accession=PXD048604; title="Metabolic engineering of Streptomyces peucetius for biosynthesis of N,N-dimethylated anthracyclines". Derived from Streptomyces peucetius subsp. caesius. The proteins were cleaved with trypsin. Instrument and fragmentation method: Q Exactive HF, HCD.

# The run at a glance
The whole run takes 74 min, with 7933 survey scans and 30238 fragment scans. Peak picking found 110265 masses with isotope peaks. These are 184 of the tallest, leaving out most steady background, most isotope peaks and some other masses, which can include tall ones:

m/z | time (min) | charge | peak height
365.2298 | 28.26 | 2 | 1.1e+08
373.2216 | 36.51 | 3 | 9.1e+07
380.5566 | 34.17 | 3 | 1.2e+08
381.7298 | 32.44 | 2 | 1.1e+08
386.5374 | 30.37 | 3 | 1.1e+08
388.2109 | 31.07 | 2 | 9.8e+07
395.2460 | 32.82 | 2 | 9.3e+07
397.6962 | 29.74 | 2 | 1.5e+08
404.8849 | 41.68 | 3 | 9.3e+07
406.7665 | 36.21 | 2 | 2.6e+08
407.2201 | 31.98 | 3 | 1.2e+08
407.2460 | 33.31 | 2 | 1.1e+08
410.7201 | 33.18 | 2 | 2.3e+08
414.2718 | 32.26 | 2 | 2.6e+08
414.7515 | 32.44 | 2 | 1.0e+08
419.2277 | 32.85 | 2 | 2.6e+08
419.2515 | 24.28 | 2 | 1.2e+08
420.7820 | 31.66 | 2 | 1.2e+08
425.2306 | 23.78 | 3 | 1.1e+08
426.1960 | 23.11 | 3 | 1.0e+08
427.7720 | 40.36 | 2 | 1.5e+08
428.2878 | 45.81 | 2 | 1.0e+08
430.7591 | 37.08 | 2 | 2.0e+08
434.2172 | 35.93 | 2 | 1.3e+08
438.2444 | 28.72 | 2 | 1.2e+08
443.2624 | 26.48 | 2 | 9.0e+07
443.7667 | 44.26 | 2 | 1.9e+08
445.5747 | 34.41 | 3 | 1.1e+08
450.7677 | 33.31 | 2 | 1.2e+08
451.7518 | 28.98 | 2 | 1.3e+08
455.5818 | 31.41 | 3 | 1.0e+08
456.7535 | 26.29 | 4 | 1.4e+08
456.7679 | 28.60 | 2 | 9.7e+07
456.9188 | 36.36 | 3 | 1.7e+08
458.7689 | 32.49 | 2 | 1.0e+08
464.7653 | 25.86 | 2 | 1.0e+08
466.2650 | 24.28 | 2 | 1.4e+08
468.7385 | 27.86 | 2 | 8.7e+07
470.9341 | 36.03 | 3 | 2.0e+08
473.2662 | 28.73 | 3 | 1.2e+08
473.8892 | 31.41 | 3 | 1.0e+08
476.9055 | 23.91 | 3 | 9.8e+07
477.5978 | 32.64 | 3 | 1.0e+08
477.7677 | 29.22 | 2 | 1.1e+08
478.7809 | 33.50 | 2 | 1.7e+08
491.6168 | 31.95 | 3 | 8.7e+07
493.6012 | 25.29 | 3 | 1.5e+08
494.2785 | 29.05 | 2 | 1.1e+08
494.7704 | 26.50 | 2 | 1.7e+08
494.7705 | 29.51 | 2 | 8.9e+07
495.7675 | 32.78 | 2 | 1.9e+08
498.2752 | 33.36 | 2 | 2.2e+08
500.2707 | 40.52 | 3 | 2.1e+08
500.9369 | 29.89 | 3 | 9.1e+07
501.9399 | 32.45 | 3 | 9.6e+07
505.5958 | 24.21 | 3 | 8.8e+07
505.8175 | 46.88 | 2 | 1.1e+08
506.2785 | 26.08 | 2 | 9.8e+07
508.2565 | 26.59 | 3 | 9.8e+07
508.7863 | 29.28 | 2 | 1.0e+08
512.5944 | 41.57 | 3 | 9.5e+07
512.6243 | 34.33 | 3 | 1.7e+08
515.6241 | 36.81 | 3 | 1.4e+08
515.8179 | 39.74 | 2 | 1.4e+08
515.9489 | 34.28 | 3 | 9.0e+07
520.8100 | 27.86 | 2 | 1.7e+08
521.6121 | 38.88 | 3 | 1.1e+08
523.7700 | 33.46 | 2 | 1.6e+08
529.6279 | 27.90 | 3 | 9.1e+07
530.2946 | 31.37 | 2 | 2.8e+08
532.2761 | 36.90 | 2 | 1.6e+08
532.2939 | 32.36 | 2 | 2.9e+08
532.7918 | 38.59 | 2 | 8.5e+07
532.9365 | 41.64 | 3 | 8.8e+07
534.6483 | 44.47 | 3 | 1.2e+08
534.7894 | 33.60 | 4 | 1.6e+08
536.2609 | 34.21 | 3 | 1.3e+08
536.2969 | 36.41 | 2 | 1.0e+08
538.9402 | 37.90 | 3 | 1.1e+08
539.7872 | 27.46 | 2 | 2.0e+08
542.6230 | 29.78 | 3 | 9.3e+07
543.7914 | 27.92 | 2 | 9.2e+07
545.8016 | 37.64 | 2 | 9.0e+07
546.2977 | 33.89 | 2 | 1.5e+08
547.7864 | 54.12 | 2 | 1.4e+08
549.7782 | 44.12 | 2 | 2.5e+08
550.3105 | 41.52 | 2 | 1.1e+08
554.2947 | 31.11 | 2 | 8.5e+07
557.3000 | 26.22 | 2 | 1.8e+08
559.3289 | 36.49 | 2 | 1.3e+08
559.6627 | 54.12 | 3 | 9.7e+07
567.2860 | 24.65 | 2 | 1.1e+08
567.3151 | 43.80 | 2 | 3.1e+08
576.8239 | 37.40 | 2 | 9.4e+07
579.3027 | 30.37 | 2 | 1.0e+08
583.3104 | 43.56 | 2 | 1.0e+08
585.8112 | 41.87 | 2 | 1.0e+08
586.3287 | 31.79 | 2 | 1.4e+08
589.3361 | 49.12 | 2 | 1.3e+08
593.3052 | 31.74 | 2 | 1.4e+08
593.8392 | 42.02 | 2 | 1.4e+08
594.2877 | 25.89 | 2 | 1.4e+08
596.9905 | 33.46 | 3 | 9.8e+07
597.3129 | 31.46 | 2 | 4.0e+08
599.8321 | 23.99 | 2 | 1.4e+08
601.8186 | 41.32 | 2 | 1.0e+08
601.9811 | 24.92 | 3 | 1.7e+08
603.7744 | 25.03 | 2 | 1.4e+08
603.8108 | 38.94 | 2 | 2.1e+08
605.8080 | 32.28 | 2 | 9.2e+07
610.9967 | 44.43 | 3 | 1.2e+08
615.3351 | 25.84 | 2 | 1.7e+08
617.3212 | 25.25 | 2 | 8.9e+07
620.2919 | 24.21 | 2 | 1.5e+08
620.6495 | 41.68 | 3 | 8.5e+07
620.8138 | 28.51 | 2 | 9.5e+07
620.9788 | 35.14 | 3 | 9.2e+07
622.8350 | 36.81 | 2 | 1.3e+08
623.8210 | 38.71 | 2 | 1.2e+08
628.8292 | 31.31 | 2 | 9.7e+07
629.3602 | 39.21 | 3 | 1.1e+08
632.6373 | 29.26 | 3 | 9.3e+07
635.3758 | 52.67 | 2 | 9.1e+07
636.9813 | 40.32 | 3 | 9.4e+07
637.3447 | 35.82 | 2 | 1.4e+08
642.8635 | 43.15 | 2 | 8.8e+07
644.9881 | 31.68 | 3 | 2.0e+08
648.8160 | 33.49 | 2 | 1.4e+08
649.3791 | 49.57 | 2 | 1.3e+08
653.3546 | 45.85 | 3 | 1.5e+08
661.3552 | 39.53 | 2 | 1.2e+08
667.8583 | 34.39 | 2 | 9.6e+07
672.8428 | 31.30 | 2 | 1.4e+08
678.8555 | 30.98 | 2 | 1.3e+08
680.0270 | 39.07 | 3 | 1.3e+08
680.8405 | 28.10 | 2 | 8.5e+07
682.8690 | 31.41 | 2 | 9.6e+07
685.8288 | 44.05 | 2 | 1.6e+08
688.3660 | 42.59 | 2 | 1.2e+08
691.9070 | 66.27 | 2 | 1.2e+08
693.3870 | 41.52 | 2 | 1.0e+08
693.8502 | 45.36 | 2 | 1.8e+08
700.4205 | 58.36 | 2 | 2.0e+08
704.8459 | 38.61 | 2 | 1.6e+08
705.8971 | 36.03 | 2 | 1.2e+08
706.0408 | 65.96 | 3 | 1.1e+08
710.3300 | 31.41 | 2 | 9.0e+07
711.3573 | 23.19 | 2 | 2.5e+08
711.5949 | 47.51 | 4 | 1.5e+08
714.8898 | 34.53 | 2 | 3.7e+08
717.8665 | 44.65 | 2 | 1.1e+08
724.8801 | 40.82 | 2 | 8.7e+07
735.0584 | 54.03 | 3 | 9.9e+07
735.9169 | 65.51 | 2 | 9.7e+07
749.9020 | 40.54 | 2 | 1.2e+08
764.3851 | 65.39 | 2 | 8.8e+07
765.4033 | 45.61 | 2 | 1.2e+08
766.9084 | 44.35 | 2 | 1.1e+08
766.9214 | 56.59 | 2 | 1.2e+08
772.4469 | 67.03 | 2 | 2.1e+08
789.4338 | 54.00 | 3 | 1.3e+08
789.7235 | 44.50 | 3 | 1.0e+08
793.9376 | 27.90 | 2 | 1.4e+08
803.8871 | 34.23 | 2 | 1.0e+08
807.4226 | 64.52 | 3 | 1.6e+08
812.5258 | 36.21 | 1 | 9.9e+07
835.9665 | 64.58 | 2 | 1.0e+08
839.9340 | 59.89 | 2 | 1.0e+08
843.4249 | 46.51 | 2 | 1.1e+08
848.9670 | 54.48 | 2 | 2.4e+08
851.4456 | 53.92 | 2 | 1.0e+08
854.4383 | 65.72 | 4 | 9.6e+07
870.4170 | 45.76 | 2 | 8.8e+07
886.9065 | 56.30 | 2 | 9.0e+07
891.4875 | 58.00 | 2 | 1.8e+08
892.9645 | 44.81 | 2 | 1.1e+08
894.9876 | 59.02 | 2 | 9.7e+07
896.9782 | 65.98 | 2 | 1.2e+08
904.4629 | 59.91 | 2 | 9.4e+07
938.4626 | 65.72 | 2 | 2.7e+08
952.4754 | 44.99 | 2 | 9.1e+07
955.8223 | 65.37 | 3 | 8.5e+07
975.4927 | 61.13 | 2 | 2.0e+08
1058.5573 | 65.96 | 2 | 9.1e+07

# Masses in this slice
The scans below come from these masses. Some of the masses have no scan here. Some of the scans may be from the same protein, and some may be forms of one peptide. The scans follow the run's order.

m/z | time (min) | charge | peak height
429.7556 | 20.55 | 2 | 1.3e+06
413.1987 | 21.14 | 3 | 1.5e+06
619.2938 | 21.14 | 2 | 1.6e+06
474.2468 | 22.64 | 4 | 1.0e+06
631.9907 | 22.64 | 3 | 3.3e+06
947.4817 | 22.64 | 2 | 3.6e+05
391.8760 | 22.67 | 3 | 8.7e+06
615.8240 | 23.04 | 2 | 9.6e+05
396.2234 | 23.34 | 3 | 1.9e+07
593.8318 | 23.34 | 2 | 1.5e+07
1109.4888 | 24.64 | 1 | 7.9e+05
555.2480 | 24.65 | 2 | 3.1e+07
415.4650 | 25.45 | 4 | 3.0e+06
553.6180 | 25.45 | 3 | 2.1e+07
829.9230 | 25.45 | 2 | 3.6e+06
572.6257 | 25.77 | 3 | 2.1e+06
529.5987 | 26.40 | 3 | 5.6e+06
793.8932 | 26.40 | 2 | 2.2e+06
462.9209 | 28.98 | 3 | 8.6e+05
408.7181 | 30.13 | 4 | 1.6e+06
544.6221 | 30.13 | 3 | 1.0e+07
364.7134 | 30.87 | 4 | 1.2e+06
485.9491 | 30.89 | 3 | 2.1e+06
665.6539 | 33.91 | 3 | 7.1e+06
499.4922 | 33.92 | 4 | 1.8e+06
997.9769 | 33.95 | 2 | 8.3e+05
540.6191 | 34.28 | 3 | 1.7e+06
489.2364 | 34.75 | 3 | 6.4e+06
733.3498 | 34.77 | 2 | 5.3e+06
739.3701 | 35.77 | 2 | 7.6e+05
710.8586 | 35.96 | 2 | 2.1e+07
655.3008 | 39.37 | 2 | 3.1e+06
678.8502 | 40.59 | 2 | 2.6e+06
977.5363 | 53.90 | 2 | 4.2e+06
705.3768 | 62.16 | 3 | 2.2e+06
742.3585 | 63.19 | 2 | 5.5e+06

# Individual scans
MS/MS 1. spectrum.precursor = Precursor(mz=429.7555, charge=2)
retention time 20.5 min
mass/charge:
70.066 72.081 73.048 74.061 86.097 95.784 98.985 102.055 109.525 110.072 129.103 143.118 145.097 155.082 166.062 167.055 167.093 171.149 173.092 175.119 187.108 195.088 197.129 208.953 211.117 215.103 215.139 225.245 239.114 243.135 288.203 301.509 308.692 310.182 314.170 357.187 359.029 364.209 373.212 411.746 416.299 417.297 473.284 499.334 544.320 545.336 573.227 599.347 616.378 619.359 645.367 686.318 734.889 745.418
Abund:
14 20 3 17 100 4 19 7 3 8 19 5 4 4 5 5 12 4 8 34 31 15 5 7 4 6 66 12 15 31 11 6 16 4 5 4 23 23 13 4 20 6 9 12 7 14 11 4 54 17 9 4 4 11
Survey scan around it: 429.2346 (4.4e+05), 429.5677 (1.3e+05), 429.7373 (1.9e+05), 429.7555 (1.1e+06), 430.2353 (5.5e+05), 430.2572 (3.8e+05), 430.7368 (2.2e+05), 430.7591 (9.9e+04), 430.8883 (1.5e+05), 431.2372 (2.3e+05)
Likeliest peptide: LEAEKLR [secure]
Peak identities: immonium L/I 86.097 | immonium E 102.055 | y1 175.119 | a2 215.139 | b2 243.135 | y2 288.203 | y5++ 308.692 | b3 314.170 | y6-H2O++ 364.209 | y6++ 373.212 | y3 416.299 | y4 545.336 | y5-NH3 599.347 | y5 616.378 | y6 745.418

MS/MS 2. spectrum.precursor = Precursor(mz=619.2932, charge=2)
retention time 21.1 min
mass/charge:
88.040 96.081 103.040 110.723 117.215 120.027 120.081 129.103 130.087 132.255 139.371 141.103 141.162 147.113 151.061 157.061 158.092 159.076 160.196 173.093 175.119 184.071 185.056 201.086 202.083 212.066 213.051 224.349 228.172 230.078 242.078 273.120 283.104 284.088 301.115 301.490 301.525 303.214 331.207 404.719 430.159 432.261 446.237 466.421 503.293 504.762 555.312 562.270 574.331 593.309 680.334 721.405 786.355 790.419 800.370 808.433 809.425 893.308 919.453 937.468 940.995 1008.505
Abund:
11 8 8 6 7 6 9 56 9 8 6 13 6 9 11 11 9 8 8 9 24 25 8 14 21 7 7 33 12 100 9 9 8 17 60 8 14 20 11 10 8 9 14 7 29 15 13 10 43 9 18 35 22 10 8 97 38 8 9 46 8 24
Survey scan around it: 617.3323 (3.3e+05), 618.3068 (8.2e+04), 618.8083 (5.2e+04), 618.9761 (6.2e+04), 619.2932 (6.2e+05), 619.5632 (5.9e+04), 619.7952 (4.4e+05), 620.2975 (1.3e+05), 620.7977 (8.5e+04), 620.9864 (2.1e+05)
Likeliest peptide: NDAESFAAERK [secure]
Peak identities: immonium D 88.040 | immonium F 120.081 | y1-H2O 129.103 | y1-NH3 130.087 | y1 147.113 | internal-AE-CO 173.093 | internal-AE 201.086 | a2 202.083 | b2-H2O 212.066 | b2-NH3 213.051 | b2 230.078 | a3 273.120 | b3-H2O 283.104 | b3-NH3 284.088 | b3 301.115 | y2 303.214 | y7++ 404.719 | b4 430.159 | y3 432.261 | y4 503.293 | y9++ 504.762 | y10++ 562.270 | y5 574.331 | y6 721.405 | y7-H2O 790.419 | y7 808.433 | y8-H2O 919.453 | y8 937.468 | y9 1008.505

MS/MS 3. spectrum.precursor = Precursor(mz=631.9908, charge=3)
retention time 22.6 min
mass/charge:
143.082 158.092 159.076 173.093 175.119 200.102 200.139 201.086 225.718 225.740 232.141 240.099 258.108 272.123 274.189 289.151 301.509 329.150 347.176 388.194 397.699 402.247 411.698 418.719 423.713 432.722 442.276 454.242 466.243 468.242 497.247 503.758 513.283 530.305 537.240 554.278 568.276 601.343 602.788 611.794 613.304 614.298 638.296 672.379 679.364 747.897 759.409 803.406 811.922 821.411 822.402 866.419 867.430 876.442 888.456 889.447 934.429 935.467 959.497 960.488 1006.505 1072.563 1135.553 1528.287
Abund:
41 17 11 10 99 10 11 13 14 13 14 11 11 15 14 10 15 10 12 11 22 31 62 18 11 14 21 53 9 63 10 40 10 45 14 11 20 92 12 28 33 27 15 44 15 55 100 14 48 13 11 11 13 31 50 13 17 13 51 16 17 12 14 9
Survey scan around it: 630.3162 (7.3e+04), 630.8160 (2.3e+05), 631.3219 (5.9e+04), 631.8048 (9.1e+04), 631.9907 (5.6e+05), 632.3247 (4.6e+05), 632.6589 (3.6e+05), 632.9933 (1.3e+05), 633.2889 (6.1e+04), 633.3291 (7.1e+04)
Likeliest peptide: AAEQHRELAESAAQQVR [secure]
Peak identities: b2 143.082 | y1-NH3 158.092 | internal-SA 159.076 | internal-AE-CO 173.093 | y1 175.119 | internal-AQ 200.102 | internal-AE 201.086 | internal-EQ-H2O 240.099 | internal-EQ 258.108 | b3 272.123 | y2 274.189 | b6++ 347.176 | y3 402.247 | b7++ 411.698 | b8++ 468.242 | b9++ 503.758 | y4-NH3 513.283 | y4 530.305 | b5 537.240 | b10++ 568.276 | y5 601.343 | b11-H2O++ 602.788 | b11++ 611.794 | y6 672.379 | y12++ 679.364 | y13++ 747.897 | y7 759.409 | y14-NH3++ 803.406 | y14++ 811.922 | y15-H2O++ 867.430 | y15++ 876.442 | y8 888.456 | b8 935.467 | y9 959.497 | b9 1006.505 | y10 1072.563 | b10 1135.553

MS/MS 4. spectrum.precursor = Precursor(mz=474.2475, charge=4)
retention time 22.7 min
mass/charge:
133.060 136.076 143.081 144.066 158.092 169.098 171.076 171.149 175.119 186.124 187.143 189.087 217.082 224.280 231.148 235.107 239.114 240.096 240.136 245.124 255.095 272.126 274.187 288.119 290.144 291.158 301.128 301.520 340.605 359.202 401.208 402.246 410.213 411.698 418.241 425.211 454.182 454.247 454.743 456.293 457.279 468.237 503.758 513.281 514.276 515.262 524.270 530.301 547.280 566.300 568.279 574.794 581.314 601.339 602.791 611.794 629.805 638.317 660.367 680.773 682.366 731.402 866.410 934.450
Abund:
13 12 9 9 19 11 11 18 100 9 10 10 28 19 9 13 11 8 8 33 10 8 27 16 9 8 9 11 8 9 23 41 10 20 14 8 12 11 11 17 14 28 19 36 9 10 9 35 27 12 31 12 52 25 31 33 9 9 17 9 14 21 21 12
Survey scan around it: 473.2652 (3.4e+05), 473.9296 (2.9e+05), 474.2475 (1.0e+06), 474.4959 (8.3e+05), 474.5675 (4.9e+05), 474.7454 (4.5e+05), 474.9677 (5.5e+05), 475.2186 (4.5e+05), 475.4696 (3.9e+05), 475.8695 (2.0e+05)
The same neutral mass as scan 3, at another charge and at about the same time. Shared peaks include that scan's b9++, b10++, b11++, y1, y2, y3, y4 and y5.
Likeliest peptide: AAEQHRELAESAAQQVR [probable]
Peak identities: b2 143.081 | y1-NH3 158.092 | y1 175.119 | internal-ES-CO 189.087 | internal-ES 217.082 | b3 272.126 | y2 274.187 | internal-AES 288.119 | y3 402.246 | b7++ 411.698 | b8++ 468.237 | b9++ 503.758 | y4-NH3 513.281 | y4 530.301 | b10++ 568.279 | y5 601.339 | b11-H2O++ 602.791 | b11++ 611.794

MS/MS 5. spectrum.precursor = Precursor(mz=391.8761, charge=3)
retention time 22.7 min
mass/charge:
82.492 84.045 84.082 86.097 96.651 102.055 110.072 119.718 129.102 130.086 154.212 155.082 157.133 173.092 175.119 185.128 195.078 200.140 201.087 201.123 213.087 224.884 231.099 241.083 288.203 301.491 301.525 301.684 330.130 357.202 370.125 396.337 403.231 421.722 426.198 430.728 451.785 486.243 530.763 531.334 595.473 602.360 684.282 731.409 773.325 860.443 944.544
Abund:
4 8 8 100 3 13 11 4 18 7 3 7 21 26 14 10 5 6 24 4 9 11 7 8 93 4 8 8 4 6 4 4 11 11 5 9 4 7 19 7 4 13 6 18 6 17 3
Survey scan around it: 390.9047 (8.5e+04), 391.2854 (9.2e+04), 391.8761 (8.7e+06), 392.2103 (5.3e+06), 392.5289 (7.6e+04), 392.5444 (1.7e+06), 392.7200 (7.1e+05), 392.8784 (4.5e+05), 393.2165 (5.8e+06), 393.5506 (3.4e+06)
Likeliest peptide: LAEEEAKDLR [secure]
Peak identities: immonium E-H2O 84.045 | immonium K-NH3 84.082 | immonium L/I 86.097 | immonium E 102.055 | a2 157.133 | internal-AE-CO 173.092 | y1 175.119 | b2 185.128 | internal-AK 200.140 | internal-AE 201.087 | y2 288.203 | y5++ 301.684 | internal-AEE 330.130 | y6-H2O++ 357.202 | y3 403.231 | y7-H2O++ 421.722 | y7++ 430.728 | y8-H2O++ 486.243 | y9++ 530.763 | y5 602.360 | y6 731.409 | y7 860.443

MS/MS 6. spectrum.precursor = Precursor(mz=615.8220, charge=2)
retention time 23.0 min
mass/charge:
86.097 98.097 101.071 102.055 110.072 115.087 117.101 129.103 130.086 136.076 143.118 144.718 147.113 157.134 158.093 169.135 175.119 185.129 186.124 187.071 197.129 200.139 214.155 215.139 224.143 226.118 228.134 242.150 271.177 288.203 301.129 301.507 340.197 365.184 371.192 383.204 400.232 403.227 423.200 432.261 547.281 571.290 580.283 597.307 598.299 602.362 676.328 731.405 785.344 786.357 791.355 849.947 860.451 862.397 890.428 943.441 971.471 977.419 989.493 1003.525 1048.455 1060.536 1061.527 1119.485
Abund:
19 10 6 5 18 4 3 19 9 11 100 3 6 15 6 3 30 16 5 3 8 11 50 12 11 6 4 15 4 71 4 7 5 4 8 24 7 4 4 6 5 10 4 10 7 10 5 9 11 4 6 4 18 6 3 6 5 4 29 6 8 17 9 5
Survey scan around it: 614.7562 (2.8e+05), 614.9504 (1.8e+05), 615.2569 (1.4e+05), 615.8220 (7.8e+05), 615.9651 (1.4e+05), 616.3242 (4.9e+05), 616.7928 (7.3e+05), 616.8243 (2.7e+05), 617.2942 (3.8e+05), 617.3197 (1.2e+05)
Relative to scan 5, the neutral mass is about 57.02 Da heavier. The peaks in common include that scan's y1, y2, y3, y5, y6 and y7. Shifted by that mass: scan 5's b2 to 242.150.
Likeliest peptide: (+57.02)-LAEEEAKDLR [probable]
Peak identities: immonium L/I 86.097 | immonium E 102.055 | a1 143.118 | y1-NH3 158.093 | y1 175.119 | internal-AK 200.139 | a2 214.155 | b2-H2O 224.143 | b2 242.150 | y2-NH3 271.177 | y2 288.203 | b3 371.192 | y3 403.227 | y5 602.362 | y6 731.405 | y7 860.451 | b8 943.441 | y8-H2O 971.471 | y8 989.493 | y9 1060.536

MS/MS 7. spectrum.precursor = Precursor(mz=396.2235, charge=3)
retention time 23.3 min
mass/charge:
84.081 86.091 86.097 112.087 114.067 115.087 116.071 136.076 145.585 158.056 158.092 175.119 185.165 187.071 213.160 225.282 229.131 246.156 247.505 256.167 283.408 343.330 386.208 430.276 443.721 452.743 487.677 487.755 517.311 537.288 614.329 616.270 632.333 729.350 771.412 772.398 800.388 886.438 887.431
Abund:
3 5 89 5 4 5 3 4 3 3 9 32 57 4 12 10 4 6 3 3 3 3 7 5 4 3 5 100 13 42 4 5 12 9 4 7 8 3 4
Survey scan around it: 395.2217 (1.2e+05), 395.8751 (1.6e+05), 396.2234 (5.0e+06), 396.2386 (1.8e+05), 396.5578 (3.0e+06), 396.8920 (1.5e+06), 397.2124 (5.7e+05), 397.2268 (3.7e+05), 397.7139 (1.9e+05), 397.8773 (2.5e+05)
Likeliest peptide: LVADRDSALAR [secure]
Peak identities: immonium L/I 86.097 | immonium R-NH3 112.087 | y1-NH3 158.092 | y1 175.119 | a2 185.165 | internal-AD 187.071 | b2 213.160 | y2-NH3 229.131 | y2 246.156 | internal-ALA 256.167 | y7-NH3++ 386.208 | y4 430.276 | y8-NH3++ 443.721 | y9++ 487.755 | y5 517.311 | y10++ 537.288 | y6-H2O 614.329 | y6 632.333 | y7-NH3 771.412 | y8-NH3 886.438

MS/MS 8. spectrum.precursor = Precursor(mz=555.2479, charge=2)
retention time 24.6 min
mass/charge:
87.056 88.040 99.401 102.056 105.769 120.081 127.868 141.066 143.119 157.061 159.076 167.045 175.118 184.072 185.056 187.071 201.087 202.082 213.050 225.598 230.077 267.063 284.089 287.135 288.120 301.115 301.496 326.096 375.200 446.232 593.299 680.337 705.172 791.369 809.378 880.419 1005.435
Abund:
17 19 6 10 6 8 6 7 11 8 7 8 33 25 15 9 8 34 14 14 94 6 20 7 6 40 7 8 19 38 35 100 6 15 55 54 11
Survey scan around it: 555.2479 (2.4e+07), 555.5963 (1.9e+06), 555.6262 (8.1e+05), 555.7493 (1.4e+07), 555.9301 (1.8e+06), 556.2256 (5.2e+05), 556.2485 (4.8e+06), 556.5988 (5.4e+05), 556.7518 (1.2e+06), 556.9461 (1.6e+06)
Relative to scan 2, this peptide measures about 128.09 Da lighter. The peaks in common include scan 2's b2 and b3. Moved by the same mass: scan 2's y2 to 175.118 (y1 here), y4 to 375.200 (y3 here), y5 to 446.232 (y4 here), y7 to 680.337 (y6 here), y8 to 809.378 (y7 here).
Likeliest peptide: NDAESFAAER [secure]
Peak identities: a1 87.056 | immonium D 88.040 | immonium E 102.056 | immonium F 120.081 | internal-DA-CO 159.076 | y1 175.118 | internal-DA 187.071 | internal-AE 201.087 | a2 202.082 | b2-NH3 213.050 | b2 230.077 | b3-NH3 284.089 | y2-NH3 287.135 | internal-AES 288.120 | b3 301.115 | y3 375.200 | y4 446.232 | y5 593.299 | y6 680.337 | y7-H2O 791.369 | y7 809.378 | y8 880.419

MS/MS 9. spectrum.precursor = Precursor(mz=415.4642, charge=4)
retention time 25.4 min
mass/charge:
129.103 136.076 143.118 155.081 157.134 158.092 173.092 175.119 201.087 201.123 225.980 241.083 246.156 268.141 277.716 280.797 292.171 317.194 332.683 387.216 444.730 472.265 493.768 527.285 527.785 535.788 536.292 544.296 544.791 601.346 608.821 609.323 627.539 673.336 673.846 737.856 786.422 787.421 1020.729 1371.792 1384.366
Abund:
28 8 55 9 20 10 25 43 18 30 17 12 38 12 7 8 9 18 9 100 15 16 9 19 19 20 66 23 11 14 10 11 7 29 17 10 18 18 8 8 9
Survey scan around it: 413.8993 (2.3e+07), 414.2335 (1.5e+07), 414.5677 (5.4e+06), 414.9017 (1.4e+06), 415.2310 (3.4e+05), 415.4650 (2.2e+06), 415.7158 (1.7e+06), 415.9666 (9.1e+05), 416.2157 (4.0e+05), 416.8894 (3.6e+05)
Compared with scan 5, this peptide measures about 485.22 Da heavier. Recurring here: scan 5's y1. Moved by the same mass, divided by the ion's charge: scan 5's y5++ to 544.296 (y9++ here), y7++ to 673.336 (y11++ here).
Likeliest peptide: LAEEEAKDLREEAR [secure]
Peak identities: a2 157.134 | y1-NH3 158.092 | y1 175.119 | y2 246.156 | y6++ 387.216 | y7++ 444.730 | y9-NH3++ 535.788 | y9++ 544.296 | y10++ 608.821 | y10++ isotope 609.323 | y11++ 673.336 | y12++ 737.856

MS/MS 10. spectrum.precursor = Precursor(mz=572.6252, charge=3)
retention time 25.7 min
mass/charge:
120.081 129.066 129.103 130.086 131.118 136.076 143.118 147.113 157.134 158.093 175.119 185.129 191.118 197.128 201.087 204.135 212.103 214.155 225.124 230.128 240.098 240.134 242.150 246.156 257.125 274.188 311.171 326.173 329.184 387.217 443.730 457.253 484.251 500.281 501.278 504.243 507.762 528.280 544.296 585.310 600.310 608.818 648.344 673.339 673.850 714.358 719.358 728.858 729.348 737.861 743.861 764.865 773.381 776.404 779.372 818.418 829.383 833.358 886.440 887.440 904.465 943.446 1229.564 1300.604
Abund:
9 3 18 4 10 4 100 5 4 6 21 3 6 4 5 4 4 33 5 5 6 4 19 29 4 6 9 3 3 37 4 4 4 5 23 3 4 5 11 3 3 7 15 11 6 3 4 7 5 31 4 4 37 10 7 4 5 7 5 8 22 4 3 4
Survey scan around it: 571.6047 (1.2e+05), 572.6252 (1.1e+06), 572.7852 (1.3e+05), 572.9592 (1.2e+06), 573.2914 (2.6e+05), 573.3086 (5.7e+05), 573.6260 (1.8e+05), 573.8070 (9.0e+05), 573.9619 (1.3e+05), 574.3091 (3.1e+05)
Compared with scan 9, the neutral mass is about 57.03 Da heavier. Shared peaks include scan 9's y1, y2, y6++, y9++, y10++, y11++ and y12++.
Likeliest peptide: (+57.02)-LAEEEAKDLREEAR [probable]
Peak identities: a1 143.118 | y1-NH3 158.093 | y1 175.119 | internal-AE 201.087 | a2 214.155 | b2 242.150 | y2 246.156 | internal-EAK-H2O 311.171 | internal-EAK 329.184 | y6++ 387.217 | y4 504.243 | internal-LREE 528.280 | y9++ 544.296 | y10-NH3++ 600.310 | y10++ 608.818 | y11++ 673.339 | y12-H2O++ 728.858 | y12-NH3++ 729.348 | y12++ 737.861 | y13-NH3++ 764.865 | y13++ 773.381 | b8 943.446

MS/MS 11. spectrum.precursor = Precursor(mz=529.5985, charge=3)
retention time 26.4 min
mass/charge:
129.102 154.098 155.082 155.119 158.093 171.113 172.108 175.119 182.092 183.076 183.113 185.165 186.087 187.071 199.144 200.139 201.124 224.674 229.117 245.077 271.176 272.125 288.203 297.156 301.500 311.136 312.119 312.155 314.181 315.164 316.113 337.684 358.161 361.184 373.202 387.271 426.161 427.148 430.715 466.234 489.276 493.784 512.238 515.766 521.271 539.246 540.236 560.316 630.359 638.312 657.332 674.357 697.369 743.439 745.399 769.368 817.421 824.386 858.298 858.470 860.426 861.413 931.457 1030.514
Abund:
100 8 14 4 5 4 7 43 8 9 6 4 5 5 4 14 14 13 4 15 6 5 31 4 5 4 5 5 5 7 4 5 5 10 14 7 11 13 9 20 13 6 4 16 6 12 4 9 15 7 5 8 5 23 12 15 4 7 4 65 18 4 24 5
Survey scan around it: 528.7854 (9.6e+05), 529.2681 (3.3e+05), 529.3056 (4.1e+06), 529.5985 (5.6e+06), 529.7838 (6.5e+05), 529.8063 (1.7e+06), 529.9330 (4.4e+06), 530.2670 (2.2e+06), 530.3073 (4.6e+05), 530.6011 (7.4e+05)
Likeliest peptide: QAEDIVADANAKADR [secure]
Peak identities: y1-NH3 158.093 | a2 172.108 | y1 175.119 | b2-H2O 182.092 | b2-NH3 183.076 | internal-AKA 271.176 | b3-H2O 311.136 | b3-NH3 312.119 | internal-NAK 314.181 | internal-AED 316.113 | y6++ 337.684 | internal-EDI 358.161 | y3 361.184 | y7++ 373.202 | b4-H2O 426.161 | b4-NH3 427.148 | y8++ 430.715 | y9++ 466.234 | y4 489.276 | y10++ 515.766 | b5-H2O 539.246 | b5-NH3 540.236 | y5 560.316 | b6-H2O 638.312 | y6-NH3 657.332 | y6 674.357 | y7 745.399 | b8-H2O 824.386 | y8 860.426 | y9 931.457 | y10 1030.514
Probable co-eluting peptide: AKDLNEVIR [z=2] - b2 200.139 | y2 288.203 | b3 315.164 | y3 387.271 | y5 630.359 | y6 743.439 | y7 858.470

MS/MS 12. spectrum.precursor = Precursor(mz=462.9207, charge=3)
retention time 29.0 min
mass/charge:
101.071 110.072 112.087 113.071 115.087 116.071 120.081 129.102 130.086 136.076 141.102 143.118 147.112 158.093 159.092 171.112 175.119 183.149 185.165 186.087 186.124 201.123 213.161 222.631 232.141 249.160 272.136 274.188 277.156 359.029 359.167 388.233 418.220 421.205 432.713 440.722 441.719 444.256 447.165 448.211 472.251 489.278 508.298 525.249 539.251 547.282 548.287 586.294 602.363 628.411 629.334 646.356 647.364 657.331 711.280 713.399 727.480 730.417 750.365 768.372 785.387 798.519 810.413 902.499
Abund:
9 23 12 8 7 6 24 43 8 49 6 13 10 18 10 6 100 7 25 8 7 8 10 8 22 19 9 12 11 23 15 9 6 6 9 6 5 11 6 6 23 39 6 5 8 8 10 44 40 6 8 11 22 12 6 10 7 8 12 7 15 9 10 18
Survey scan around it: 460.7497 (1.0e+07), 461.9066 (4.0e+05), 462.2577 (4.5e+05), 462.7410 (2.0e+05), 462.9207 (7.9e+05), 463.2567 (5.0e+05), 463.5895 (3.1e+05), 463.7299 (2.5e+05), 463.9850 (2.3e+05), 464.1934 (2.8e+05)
Likeliest peptide: RDSINAQLTNVR [secure]
Peak identities: immonium Q 101.071 | immonium R-NH3 112.087 | y1-NH3 158.093 | y1 175.119 | b2 272.136 | y2 274.188 | b3 359.167 | y3 388.233 | a4 444.256 | b4 472.251 | y4 489.278 | b10-H2O++ 548.287 | b5 586.294 | y5 602.363 | a6 629.334 | b6 657.331 | y6-NH3 713.399 | y6 730.417 | b7-NH3 768.372 | b7 785.387

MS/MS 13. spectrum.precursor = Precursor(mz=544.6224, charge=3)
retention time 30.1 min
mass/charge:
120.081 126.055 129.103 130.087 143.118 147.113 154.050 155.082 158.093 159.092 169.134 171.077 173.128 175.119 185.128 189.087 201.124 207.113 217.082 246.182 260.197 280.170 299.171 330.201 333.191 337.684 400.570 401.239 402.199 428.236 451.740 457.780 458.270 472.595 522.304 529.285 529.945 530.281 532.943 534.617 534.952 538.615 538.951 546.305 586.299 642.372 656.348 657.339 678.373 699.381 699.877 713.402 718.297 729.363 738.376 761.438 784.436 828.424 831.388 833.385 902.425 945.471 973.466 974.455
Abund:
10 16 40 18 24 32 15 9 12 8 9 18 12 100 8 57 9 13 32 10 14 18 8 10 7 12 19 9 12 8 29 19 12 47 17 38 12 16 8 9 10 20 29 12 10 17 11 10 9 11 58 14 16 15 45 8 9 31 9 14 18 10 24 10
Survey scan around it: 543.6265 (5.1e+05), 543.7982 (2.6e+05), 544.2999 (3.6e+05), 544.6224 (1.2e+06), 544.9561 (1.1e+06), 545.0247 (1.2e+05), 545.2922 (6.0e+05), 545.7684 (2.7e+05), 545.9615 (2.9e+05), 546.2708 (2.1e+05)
Likeliest peptide: SESERELAALTNRR [secure]
Peak identities: y1-NH3 158.093 | y1 175.119 | internal-LA 185.128 | a2 189.087 | b2 217.082 | y5++ 330.201 | y7++ 401.239 | y3-NH3 428.236 | y8++ 457.780 | y12+++ 472.595 | y9++ 522.304 | y4-NH3 529.285 | parent-H2O+++ 538.615 | parent-NH3+++ 538.951 | y4 546.305 | y5-NH3 642.372 | y11-NH3++ 656.348 | y12-H2O++ 699.381 | y12-NH3++ 699.877 | y6-NH3 713.402 | b6 718.297 | b13++ 729.363 | y7-NH3 784.436 | b7 831.388 | b8 902.425 | a9 945.471 | b9 973.466

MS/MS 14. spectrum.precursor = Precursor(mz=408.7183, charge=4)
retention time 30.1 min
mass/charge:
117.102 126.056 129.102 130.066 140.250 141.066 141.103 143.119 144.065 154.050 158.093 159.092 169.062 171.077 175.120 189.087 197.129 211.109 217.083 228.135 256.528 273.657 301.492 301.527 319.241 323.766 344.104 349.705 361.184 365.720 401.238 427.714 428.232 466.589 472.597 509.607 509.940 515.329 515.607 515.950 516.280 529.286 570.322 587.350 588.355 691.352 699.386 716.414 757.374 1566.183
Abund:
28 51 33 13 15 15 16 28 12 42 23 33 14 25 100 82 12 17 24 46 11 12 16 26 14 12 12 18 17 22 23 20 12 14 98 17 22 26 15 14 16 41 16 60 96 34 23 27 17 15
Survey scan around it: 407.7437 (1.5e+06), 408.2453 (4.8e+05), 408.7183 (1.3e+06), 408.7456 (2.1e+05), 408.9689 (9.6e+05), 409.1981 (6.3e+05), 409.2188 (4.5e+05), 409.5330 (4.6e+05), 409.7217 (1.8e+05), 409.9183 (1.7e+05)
Same neutral mass as scan 13, in a different charge state and at about the same time. The peaks in common include that scan's b2, y1, y7++ and y12+++.
Likeliest peptide: SESERELAALTNRR [probable]
Peak identities: y1-NH3 158.093 | y1 175.120 | a2 189.087 | b2 217.083 | y4++ 273.657 | y6++ 365.720 | y7++ 401.238 | y3-NH3 428.232 | y12+++ 472.597 | y13+++ 515.607 | y4-NH3 529.286 | y12-H2O++ 699.386

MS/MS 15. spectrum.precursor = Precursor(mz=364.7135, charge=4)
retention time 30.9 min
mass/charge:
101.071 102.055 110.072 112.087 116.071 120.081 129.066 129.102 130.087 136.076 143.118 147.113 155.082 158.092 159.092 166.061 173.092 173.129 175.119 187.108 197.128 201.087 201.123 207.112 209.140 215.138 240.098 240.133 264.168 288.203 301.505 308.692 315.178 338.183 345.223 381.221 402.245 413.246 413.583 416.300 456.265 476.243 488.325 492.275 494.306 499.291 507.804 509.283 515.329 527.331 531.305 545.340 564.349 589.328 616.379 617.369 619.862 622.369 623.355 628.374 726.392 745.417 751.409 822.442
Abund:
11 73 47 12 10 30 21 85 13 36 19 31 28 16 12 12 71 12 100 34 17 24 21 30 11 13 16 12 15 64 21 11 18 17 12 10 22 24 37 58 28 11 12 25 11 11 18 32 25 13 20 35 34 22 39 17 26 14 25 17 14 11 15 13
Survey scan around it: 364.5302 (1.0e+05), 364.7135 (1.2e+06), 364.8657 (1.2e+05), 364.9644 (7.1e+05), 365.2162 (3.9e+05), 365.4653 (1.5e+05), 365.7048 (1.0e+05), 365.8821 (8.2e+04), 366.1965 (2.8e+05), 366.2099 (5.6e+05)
Against scan 1, the neutral mass is about 597.33 Da heavier. The peaks in common include that scan's y1, y2, y3, y4, y5, y5++ and y6.
Likeliest peptide: AEQLRLEAEKLR [secure]
Peak identities: immonium Q 101.071 | immonium E 102.055 | immonium R-NH3 112.087 | y1-NH3 158.092 | a2 173.092 | y1 175.119 | b2 201.087 | y4-H2O++ 264.168 | y2 288.203 | y5++ 308.692 | y3 416.300 | y8-NH3++ 499.291 | y8++ 507.804 | y4-H2O 527.331 | y4 545.340 | y9++ 564.349 | y5 616.379 | y10-NH3++ 619.862 | y10++ 628.374 | y6 745.417 | b7-H2O 822.442

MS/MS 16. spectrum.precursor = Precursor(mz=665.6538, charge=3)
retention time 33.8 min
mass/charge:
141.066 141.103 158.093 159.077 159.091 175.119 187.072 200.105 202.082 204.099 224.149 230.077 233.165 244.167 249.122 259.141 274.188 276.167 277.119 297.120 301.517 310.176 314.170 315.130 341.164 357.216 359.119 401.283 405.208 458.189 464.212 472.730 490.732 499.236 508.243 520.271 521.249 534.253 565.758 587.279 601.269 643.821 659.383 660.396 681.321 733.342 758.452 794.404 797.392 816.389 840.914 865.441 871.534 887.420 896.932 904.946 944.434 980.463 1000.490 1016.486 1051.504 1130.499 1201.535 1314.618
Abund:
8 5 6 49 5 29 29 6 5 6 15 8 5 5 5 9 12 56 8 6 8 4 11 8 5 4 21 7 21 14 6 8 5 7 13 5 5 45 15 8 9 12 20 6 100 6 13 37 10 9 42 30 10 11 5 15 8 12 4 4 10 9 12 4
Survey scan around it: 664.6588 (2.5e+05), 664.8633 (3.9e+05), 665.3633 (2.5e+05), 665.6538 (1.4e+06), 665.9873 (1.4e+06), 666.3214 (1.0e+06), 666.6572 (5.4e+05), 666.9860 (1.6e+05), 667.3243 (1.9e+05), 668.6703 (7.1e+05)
Likeliest peptide: DAQSKREEADALFEETR [secure]
Peak identities: y1-NH3 158.093 | a2 159.077 | y1 175.119 | b2 187.072 | internal-AQ 200.105 | internal-FE-CO 249.122 | y2-NH3 259.141 | y2 276.167 | internal-FE 277.119 | b3-H2O 297.120 | b3 315.130 | y5++ 341.164 | y3 405.208 | b8-NH3++ 464.212 | b8++ 472.730 | y8++ 490.732 | b9-H2O++ 499.236 | b9++ 508.243 | y4 534.253 | b10++ 565.758 | b11++ 601.269 | y5 681.321 | y12++ 733.342 | y6 794.404 | y13++ 797.392 | y14++ 840.914 | y7 865.441 | y15++ 904.946 | b8 944.434 | y8 980.463 | y9 1051.504 | b10 1130.499 | b11 1201.535 | b12 1314.618

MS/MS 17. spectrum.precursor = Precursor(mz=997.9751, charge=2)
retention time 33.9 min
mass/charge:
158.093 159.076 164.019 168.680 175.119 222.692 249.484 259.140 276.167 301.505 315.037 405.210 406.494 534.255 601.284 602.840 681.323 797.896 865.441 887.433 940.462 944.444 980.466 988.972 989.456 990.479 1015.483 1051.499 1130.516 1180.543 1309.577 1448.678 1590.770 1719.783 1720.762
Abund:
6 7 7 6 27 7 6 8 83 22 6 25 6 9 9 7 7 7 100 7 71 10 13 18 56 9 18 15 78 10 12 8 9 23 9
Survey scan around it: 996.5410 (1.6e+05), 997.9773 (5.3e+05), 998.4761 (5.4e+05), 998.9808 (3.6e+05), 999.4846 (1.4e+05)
The same neutral mass as scan 16, in a different charge state and at about the same time. Recurring here: scan 16's y1, y2, y3, y4, y5, y7, y8 and y9.
Likeliest peptide: DAQSKREEADALFEETR [secure]
Peak identities: y1-NH3 158.093 | a2 159.076 | y1 175.119 | y2-NH3 259.140 | y2 276.167 | y3 405.210 | y4 534.255 | b11++ 601.284 | y5 681.323 | y7 865.441 | y16++ 940.462 | b8 944.444 | y8 980.466 | parent-H2O++ 988.972 | parent-NH3++ 989.456 | b9 1015.483 | y9 1051.499 | b10 1130.516 | y10 1180.543 | y11 1309.577 | y12-NH3 1448.678 | b15 1719.783

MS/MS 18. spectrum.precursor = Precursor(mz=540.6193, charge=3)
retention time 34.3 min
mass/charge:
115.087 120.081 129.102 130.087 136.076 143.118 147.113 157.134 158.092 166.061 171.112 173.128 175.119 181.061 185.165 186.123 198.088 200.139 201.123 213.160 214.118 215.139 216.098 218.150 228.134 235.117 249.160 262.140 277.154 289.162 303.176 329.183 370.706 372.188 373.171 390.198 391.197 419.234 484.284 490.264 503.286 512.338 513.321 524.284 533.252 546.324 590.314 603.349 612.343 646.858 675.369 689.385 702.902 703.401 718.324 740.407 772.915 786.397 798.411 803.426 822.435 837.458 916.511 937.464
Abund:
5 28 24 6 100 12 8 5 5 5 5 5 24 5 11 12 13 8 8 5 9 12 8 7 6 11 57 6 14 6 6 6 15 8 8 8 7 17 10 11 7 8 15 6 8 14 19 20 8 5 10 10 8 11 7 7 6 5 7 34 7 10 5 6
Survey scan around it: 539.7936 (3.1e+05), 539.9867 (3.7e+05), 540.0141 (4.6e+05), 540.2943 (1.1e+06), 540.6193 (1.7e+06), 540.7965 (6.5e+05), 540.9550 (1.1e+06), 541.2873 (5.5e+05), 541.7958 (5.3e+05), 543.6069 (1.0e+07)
Likeliest peptide: AKAAQAAADFETNLAK [secure]
Peak identities: immonium F 120.081 | y1-H2O 129.102 | y1-NH3 130.087 | y1 147.113 | b2 200.139 | y2-NH3 201.123 | y2 218.150 | y6-H2O++ 329.183 | b9-NH3++ 391.197 | b6-NH3 524.284 | y5 546.324 | b7 612.343 | y6 675.369 | b9 798.411 | y7 822.435 | y8 937.464

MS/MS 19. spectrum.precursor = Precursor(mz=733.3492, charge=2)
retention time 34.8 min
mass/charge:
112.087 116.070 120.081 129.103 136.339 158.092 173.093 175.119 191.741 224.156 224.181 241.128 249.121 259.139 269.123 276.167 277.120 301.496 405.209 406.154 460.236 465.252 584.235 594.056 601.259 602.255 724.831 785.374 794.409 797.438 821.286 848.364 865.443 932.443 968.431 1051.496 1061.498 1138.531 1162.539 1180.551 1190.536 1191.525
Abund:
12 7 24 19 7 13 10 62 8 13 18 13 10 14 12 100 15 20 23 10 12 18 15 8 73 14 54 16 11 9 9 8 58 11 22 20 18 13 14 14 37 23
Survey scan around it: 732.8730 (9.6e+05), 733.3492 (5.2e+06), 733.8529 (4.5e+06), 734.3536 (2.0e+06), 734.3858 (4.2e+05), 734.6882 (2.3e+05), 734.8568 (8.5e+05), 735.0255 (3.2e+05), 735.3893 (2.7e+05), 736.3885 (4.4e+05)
Compared with scan 17, this peptide measures about 529.25 Da lighter. Recurring here: that scan's y1, y2, y3, y7, y9 and y10. Shifted by that mass: that scan's b10 to 601.259 (b5 here), b15 to 1190.536 (b10 here).
Likeliest peptide: REEADALFEETR [secure]
Peak identities: immonium R-NH3 112.087 | immonium F 120.081 | y1-NH3 158.092 | y1 175.119 | internal-FE-CO 249.121 | y2-NH3 259.139 | b2-NH3 269.123 | y2 276.167 | internal-FE 277.120 | y3 405.209 | b5-NH3 584.235 | b5 601.259 | parent-NH3++ 724.831 | b7 785.374 | y6 794.409 | y7 865.443 | b8 932.443 | y9 1051.496 | b9 1061.498 | y10-H2O 1162.539 | y10 1180.551 | b10 1190.536

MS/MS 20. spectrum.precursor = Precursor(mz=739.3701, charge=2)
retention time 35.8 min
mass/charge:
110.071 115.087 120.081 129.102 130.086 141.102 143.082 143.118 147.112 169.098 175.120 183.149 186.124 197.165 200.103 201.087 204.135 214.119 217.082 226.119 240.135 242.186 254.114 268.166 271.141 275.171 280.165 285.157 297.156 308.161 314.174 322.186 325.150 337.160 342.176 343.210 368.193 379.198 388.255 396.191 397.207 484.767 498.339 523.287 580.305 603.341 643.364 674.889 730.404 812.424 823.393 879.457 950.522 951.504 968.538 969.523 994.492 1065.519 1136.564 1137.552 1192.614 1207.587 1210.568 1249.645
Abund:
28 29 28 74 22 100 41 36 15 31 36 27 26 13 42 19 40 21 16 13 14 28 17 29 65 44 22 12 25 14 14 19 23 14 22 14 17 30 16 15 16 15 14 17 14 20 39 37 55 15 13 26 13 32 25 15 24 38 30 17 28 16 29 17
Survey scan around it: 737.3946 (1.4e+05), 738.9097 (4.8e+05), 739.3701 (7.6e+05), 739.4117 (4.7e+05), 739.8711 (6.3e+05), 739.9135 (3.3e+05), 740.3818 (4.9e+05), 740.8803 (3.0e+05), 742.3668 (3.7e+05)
Likeliest peptide: not identified

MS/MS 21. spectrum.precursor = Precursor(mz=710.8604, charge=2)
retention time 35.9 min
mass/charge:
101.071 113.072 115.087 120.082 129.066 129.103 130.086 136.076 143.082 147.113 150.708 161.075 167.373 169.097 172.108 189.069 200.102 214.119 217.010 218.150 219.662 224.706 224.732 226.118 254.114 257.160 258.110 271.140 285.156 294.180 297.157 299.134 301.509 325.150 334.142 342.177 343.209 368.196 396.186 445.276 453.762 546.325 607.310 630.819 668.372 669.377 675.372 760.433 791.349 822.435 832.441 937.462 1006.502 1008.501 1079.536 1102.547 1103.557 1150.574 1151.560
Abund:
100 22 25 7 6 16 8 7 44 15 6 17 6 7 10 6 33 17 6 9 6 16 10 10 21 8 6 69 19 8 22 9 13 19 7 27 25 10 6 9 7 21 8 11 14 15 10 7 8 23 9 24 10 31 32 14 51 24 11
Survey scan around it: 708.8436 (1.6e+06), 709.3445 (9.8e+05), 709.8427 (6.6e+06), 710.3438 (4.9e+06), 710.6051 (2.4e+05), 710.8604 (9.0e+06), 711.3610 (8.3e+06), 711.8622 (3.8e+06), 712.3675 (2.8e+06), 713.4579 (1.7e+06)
Against scan 18, this peptide measures about 199.13 Da lighter. The peaks in common include scan 18's y1, y2, y5, y6, y7 and y8.
Likeliest peptide: AAQAAADFETNLAK [secure]
Peak identities: immonium Q 101.071 | a2 115.087 | immonium F 120.082 | y1-H2O 129.103 | y1-NH3 130.086 | b2 143.082 | y1 147.113 | internal-AQ-CO 172.108 | internal-AQ 200.102 | internal-AAA 214.119 | y2 218.150 | b3-NH3 254.114 | internal-AAD 258.110 | b3 271.140 | b4-NH3 325.150 | internal-ADF 334.142 | b4 342.177 | b5-NH3 396.186 | y4 445.276 | y5 546.325 | y12-H2O++ 630.819 | y6 675.372 | y7 822.435 | y8 937.462 | y9 1008.501 | y10 1079.536 | y11 1150.574

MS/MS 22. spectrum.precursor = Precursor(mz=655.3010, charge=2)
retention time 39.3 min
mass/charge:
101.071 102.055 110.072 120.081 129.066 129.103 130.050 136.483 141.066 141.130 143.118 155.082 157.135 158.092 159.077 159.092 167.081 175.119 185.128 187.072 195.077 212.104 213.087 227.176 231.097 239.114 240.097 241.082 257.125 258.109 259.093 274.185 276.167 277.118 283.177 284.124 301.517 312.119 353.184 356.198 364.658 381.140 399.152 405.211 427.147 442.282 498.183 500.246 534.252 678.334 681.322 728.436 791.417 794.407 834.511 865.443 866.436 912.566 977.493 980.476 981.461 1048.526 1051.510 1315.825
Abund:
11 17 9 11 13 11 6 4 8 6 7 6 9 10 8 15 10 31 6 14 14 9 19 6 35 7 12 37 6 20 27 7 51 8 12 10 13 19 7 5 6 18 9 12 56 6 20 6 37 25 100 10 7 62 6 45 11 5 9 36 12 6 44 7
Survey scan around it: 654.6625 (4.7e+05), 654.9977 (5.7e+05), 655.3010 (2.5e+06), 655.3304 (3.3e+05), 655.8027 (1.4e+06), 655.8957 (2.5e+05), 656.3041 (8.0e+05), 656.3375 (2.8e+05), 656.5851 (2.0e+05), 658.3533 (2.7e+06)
Against scan 19, the neutral mass is about 156.10 Da lighter. Recurring here: scan 19's y1, y2, y3, y6, y7 and y9.
Likeliest peptide: EEADALFEETR [secure]
Peak identities: a1 102.055 | immonium F 120.081 | internal-AL-CO 157.135 | y1-NH3 158.092 | internal-AD-CO 159.077 | y1 175.119 | internal-AL 185.128 | internal-AD 187.072 | a2 231.097 | b2-H2O 241.082 | internal-ADA 258.109 | b2 259.093 | y2 276.167 | internal-FE 277.118 | b3-H2O 312.119 | y3 405.211 | b4-H2O 427.147 | b5-H2O 498.183 | y4 534.252 | y5 681.322 | y6 794.407 | y7 865.443 | y8 980.476 | y9 1051.510

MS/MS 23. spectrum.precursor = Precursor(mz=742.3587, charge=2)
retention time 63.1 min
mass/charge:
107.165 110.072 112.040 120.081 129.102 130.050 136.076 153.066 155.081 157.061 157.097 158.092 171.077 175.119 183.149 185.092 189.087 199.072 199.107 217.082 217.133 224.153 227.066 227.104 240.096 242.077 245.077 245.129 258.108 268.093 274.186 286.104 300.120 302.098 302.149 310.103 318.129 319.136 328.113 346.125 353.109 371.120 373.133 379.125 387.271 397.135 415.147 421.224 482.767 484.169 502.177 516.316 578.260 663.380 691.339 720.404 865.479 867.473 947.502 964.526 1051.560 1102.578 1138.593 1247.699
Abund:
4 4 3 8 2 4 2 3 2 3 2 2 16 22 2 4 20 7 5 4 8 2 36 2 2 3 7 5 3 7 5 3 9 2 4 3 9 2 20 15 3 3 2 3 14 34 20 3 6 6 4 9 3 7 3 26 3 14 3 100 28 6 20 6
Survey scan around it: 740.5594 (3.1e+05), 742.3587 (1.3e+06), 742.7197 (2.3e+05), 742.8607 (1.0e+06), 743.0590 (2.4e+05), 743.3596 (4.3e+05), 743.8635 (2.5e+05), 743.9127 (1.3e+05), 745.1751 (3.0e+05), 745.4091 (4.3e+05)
Likeliest peptide: (+42.01)-SDTSSPFGFELVR [secure]
Peak identities: immonium F 120.081 | b1 130.050 | internal-SP-CO 157.097 | y1-NH3 158.092 | internal-TS-H2O 171.077 | y1 175.119 | internal-SP 185.092 | internal-TS 189.087 | a2 217.082 | internal-PF-CO 217.133 | b2-H2O 227.066 | b2 245.077 | internal-PF 245.129 | y2 274.186 | internal-PFG 302.149 | a3 318.129 | b3-H2O 328.113 | b3 346.125 | y3 387.271 | b4-H2O 415.147 | y8++ 482.767 | b5-H2O 502.177 | y4 516.316 | internal-PFGFE 578.260 | y5 663.380 | y6 720.404 | y7 867.473 | y8-NH3 947.502 | y8 964.526 | y9 1051.560 | y10 1138.593

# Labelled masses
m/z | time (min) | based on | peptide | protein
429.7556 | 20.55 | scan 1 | LEAEKLR | Cellulose-binding protein (A0ABY6IFF8)
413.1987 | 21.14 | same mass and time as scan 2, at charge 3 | NDAESFAAERK | Cellulose-binding protein (A0ABY6IFF8)
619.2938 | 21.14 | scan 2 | NDAESFAAERK | Cellulose-binding protein (A0ABY6IFF8)
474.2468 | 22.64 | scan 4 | AAEQHRELAESAAQQVR | Cellulose-binding protein (A0ABY6IFF8)
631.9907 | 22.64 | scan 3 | AAEQHRELAESAAQQVR | Cellulose-binding protein (A0ABY6IFF8)
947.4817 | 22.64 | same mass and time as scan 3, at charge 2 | AAEQHRELAESAAQQVR | Cellulose-binding protein (A0ABY6IFF8)
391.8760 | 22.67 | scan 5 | LAEEEAKDLR | Cellulose-binding protein (A0ABY6IFF8)
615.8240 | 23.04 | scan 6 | (+57.02)-LAEEEAKDLR | Cellulose-binding protein (A0ABY6IFF8)
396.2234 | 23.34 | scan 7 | LVADRDSALAR | Cellulose-binding protein (A0ABY6IFF8)
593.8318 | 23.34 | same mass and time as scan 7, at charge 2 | LVADRDSALAR | Cellulose-binding protein (A0ABY6IFF8)
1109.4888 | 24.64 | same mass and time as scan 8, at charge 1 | NDAESFAAER | Cellulose-binding protein (A0ABY6IFF8)
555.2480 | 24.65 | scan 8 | NDAESFAAER | Cellulose-binding protein (A0ABY6IFF8)
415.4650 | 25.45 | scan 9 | LAEEEAKDLREEAR | Cellulose-binding protein (A0ABY6IFF8)
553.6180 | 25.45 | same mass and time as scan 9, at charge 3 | LAEEEAKDLREEAR | Cellulose-binding protein (A0ABY6IFF8)
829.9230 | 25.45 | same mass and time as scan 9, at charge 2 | LAEEEAKDLREEAR | Cellulose-binding protein (A0ABY6IFF8)
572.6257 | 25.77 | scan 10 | (+57.02)-LAEEEAKDLREEAR | Cellulose-binding protein (A0ABY6IFF8)
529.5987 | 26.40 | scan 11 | QAEDIVADANAKADR | Cellulose-binding protein (A0ABY6IFF8)
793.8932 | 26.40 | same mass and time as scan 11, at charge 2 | QAEDIVADANAKADR | Cellulose-binding protein (A0ABY6IFF8)
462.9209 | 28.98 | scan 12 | RDSINAQLTNVR | Cellulose-binding protein (A0ABY6IFF8)
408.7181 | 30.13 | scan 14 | SESERELAALTNRR | Cellulose-binding protein (A0ABY6IFF8)
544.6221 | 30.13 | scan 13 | SESERELAALTNRR | Cellulose-binding protein (A0ABY6IFF8)
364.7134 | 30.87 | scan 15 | AEQLRLEAEKLR | Cellulose-binding protein (A0ABY6IFF8)
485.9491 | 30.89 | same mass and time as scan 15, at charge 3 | AEQLRLEAEKLR | Cellulose-binding protein (A0ABY6IFF8)
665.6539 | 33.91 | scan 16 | DAQSKREEADALFEETR | Cellulose-binding protein (A0ABY6IFF8)
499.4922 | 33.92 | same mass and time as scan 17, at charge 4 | DAQSKREEADALFEETR | Cellulose-binding protein (A0ABY6IFF8)
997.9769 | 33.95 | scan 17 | DAQSKREEADALFEETR | Cellulose-binding protein (A0ABY6IFF8)
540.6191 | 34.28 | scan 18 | AKAAQAAADFETNLAK | Cellulose-binding protein (A0ABY6IFF8)
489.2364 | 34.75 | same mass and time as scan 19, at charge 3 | REEADALFEETR | Cellulose-binding protein (A0ABY6IFF8)
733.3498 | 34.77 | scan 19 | REEADALFEETR | Cellulose-binding protein (A0ABY6IFF8)
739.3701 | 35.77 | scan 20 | unassigned | -
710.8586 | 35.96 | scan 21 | AAQAAADFETNLAK | Cellulose-binding protein (A0ABY6IFF8)
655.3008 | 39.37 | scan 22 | EEADALFEETR | Cellulose-binding protein (A0ABY6IFF8)
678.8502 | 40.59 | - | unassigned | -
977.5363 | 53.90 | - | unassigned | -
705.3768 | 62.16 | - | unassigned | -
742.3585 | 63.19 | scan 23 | (+42.01)-SDTSSPFGFELVR | Cellulose-binding protein (A0ABY6IFF8)

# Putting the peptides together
- Scans 1, 2, 3, 4, 5, 6, 7, 8, 9, 10, 11, 12, 13, 14, 15, 16, 17, 18, 19, 21, 22 and 23: 17 peptides of Cellulose-binding protein (OGH68_25175, A0ABY6IFF8). These scans cover residues 2-14, 29-39, 81-94, 96-123, 151-183, 210-221, 238-252 and 255-279 of its 312 residues.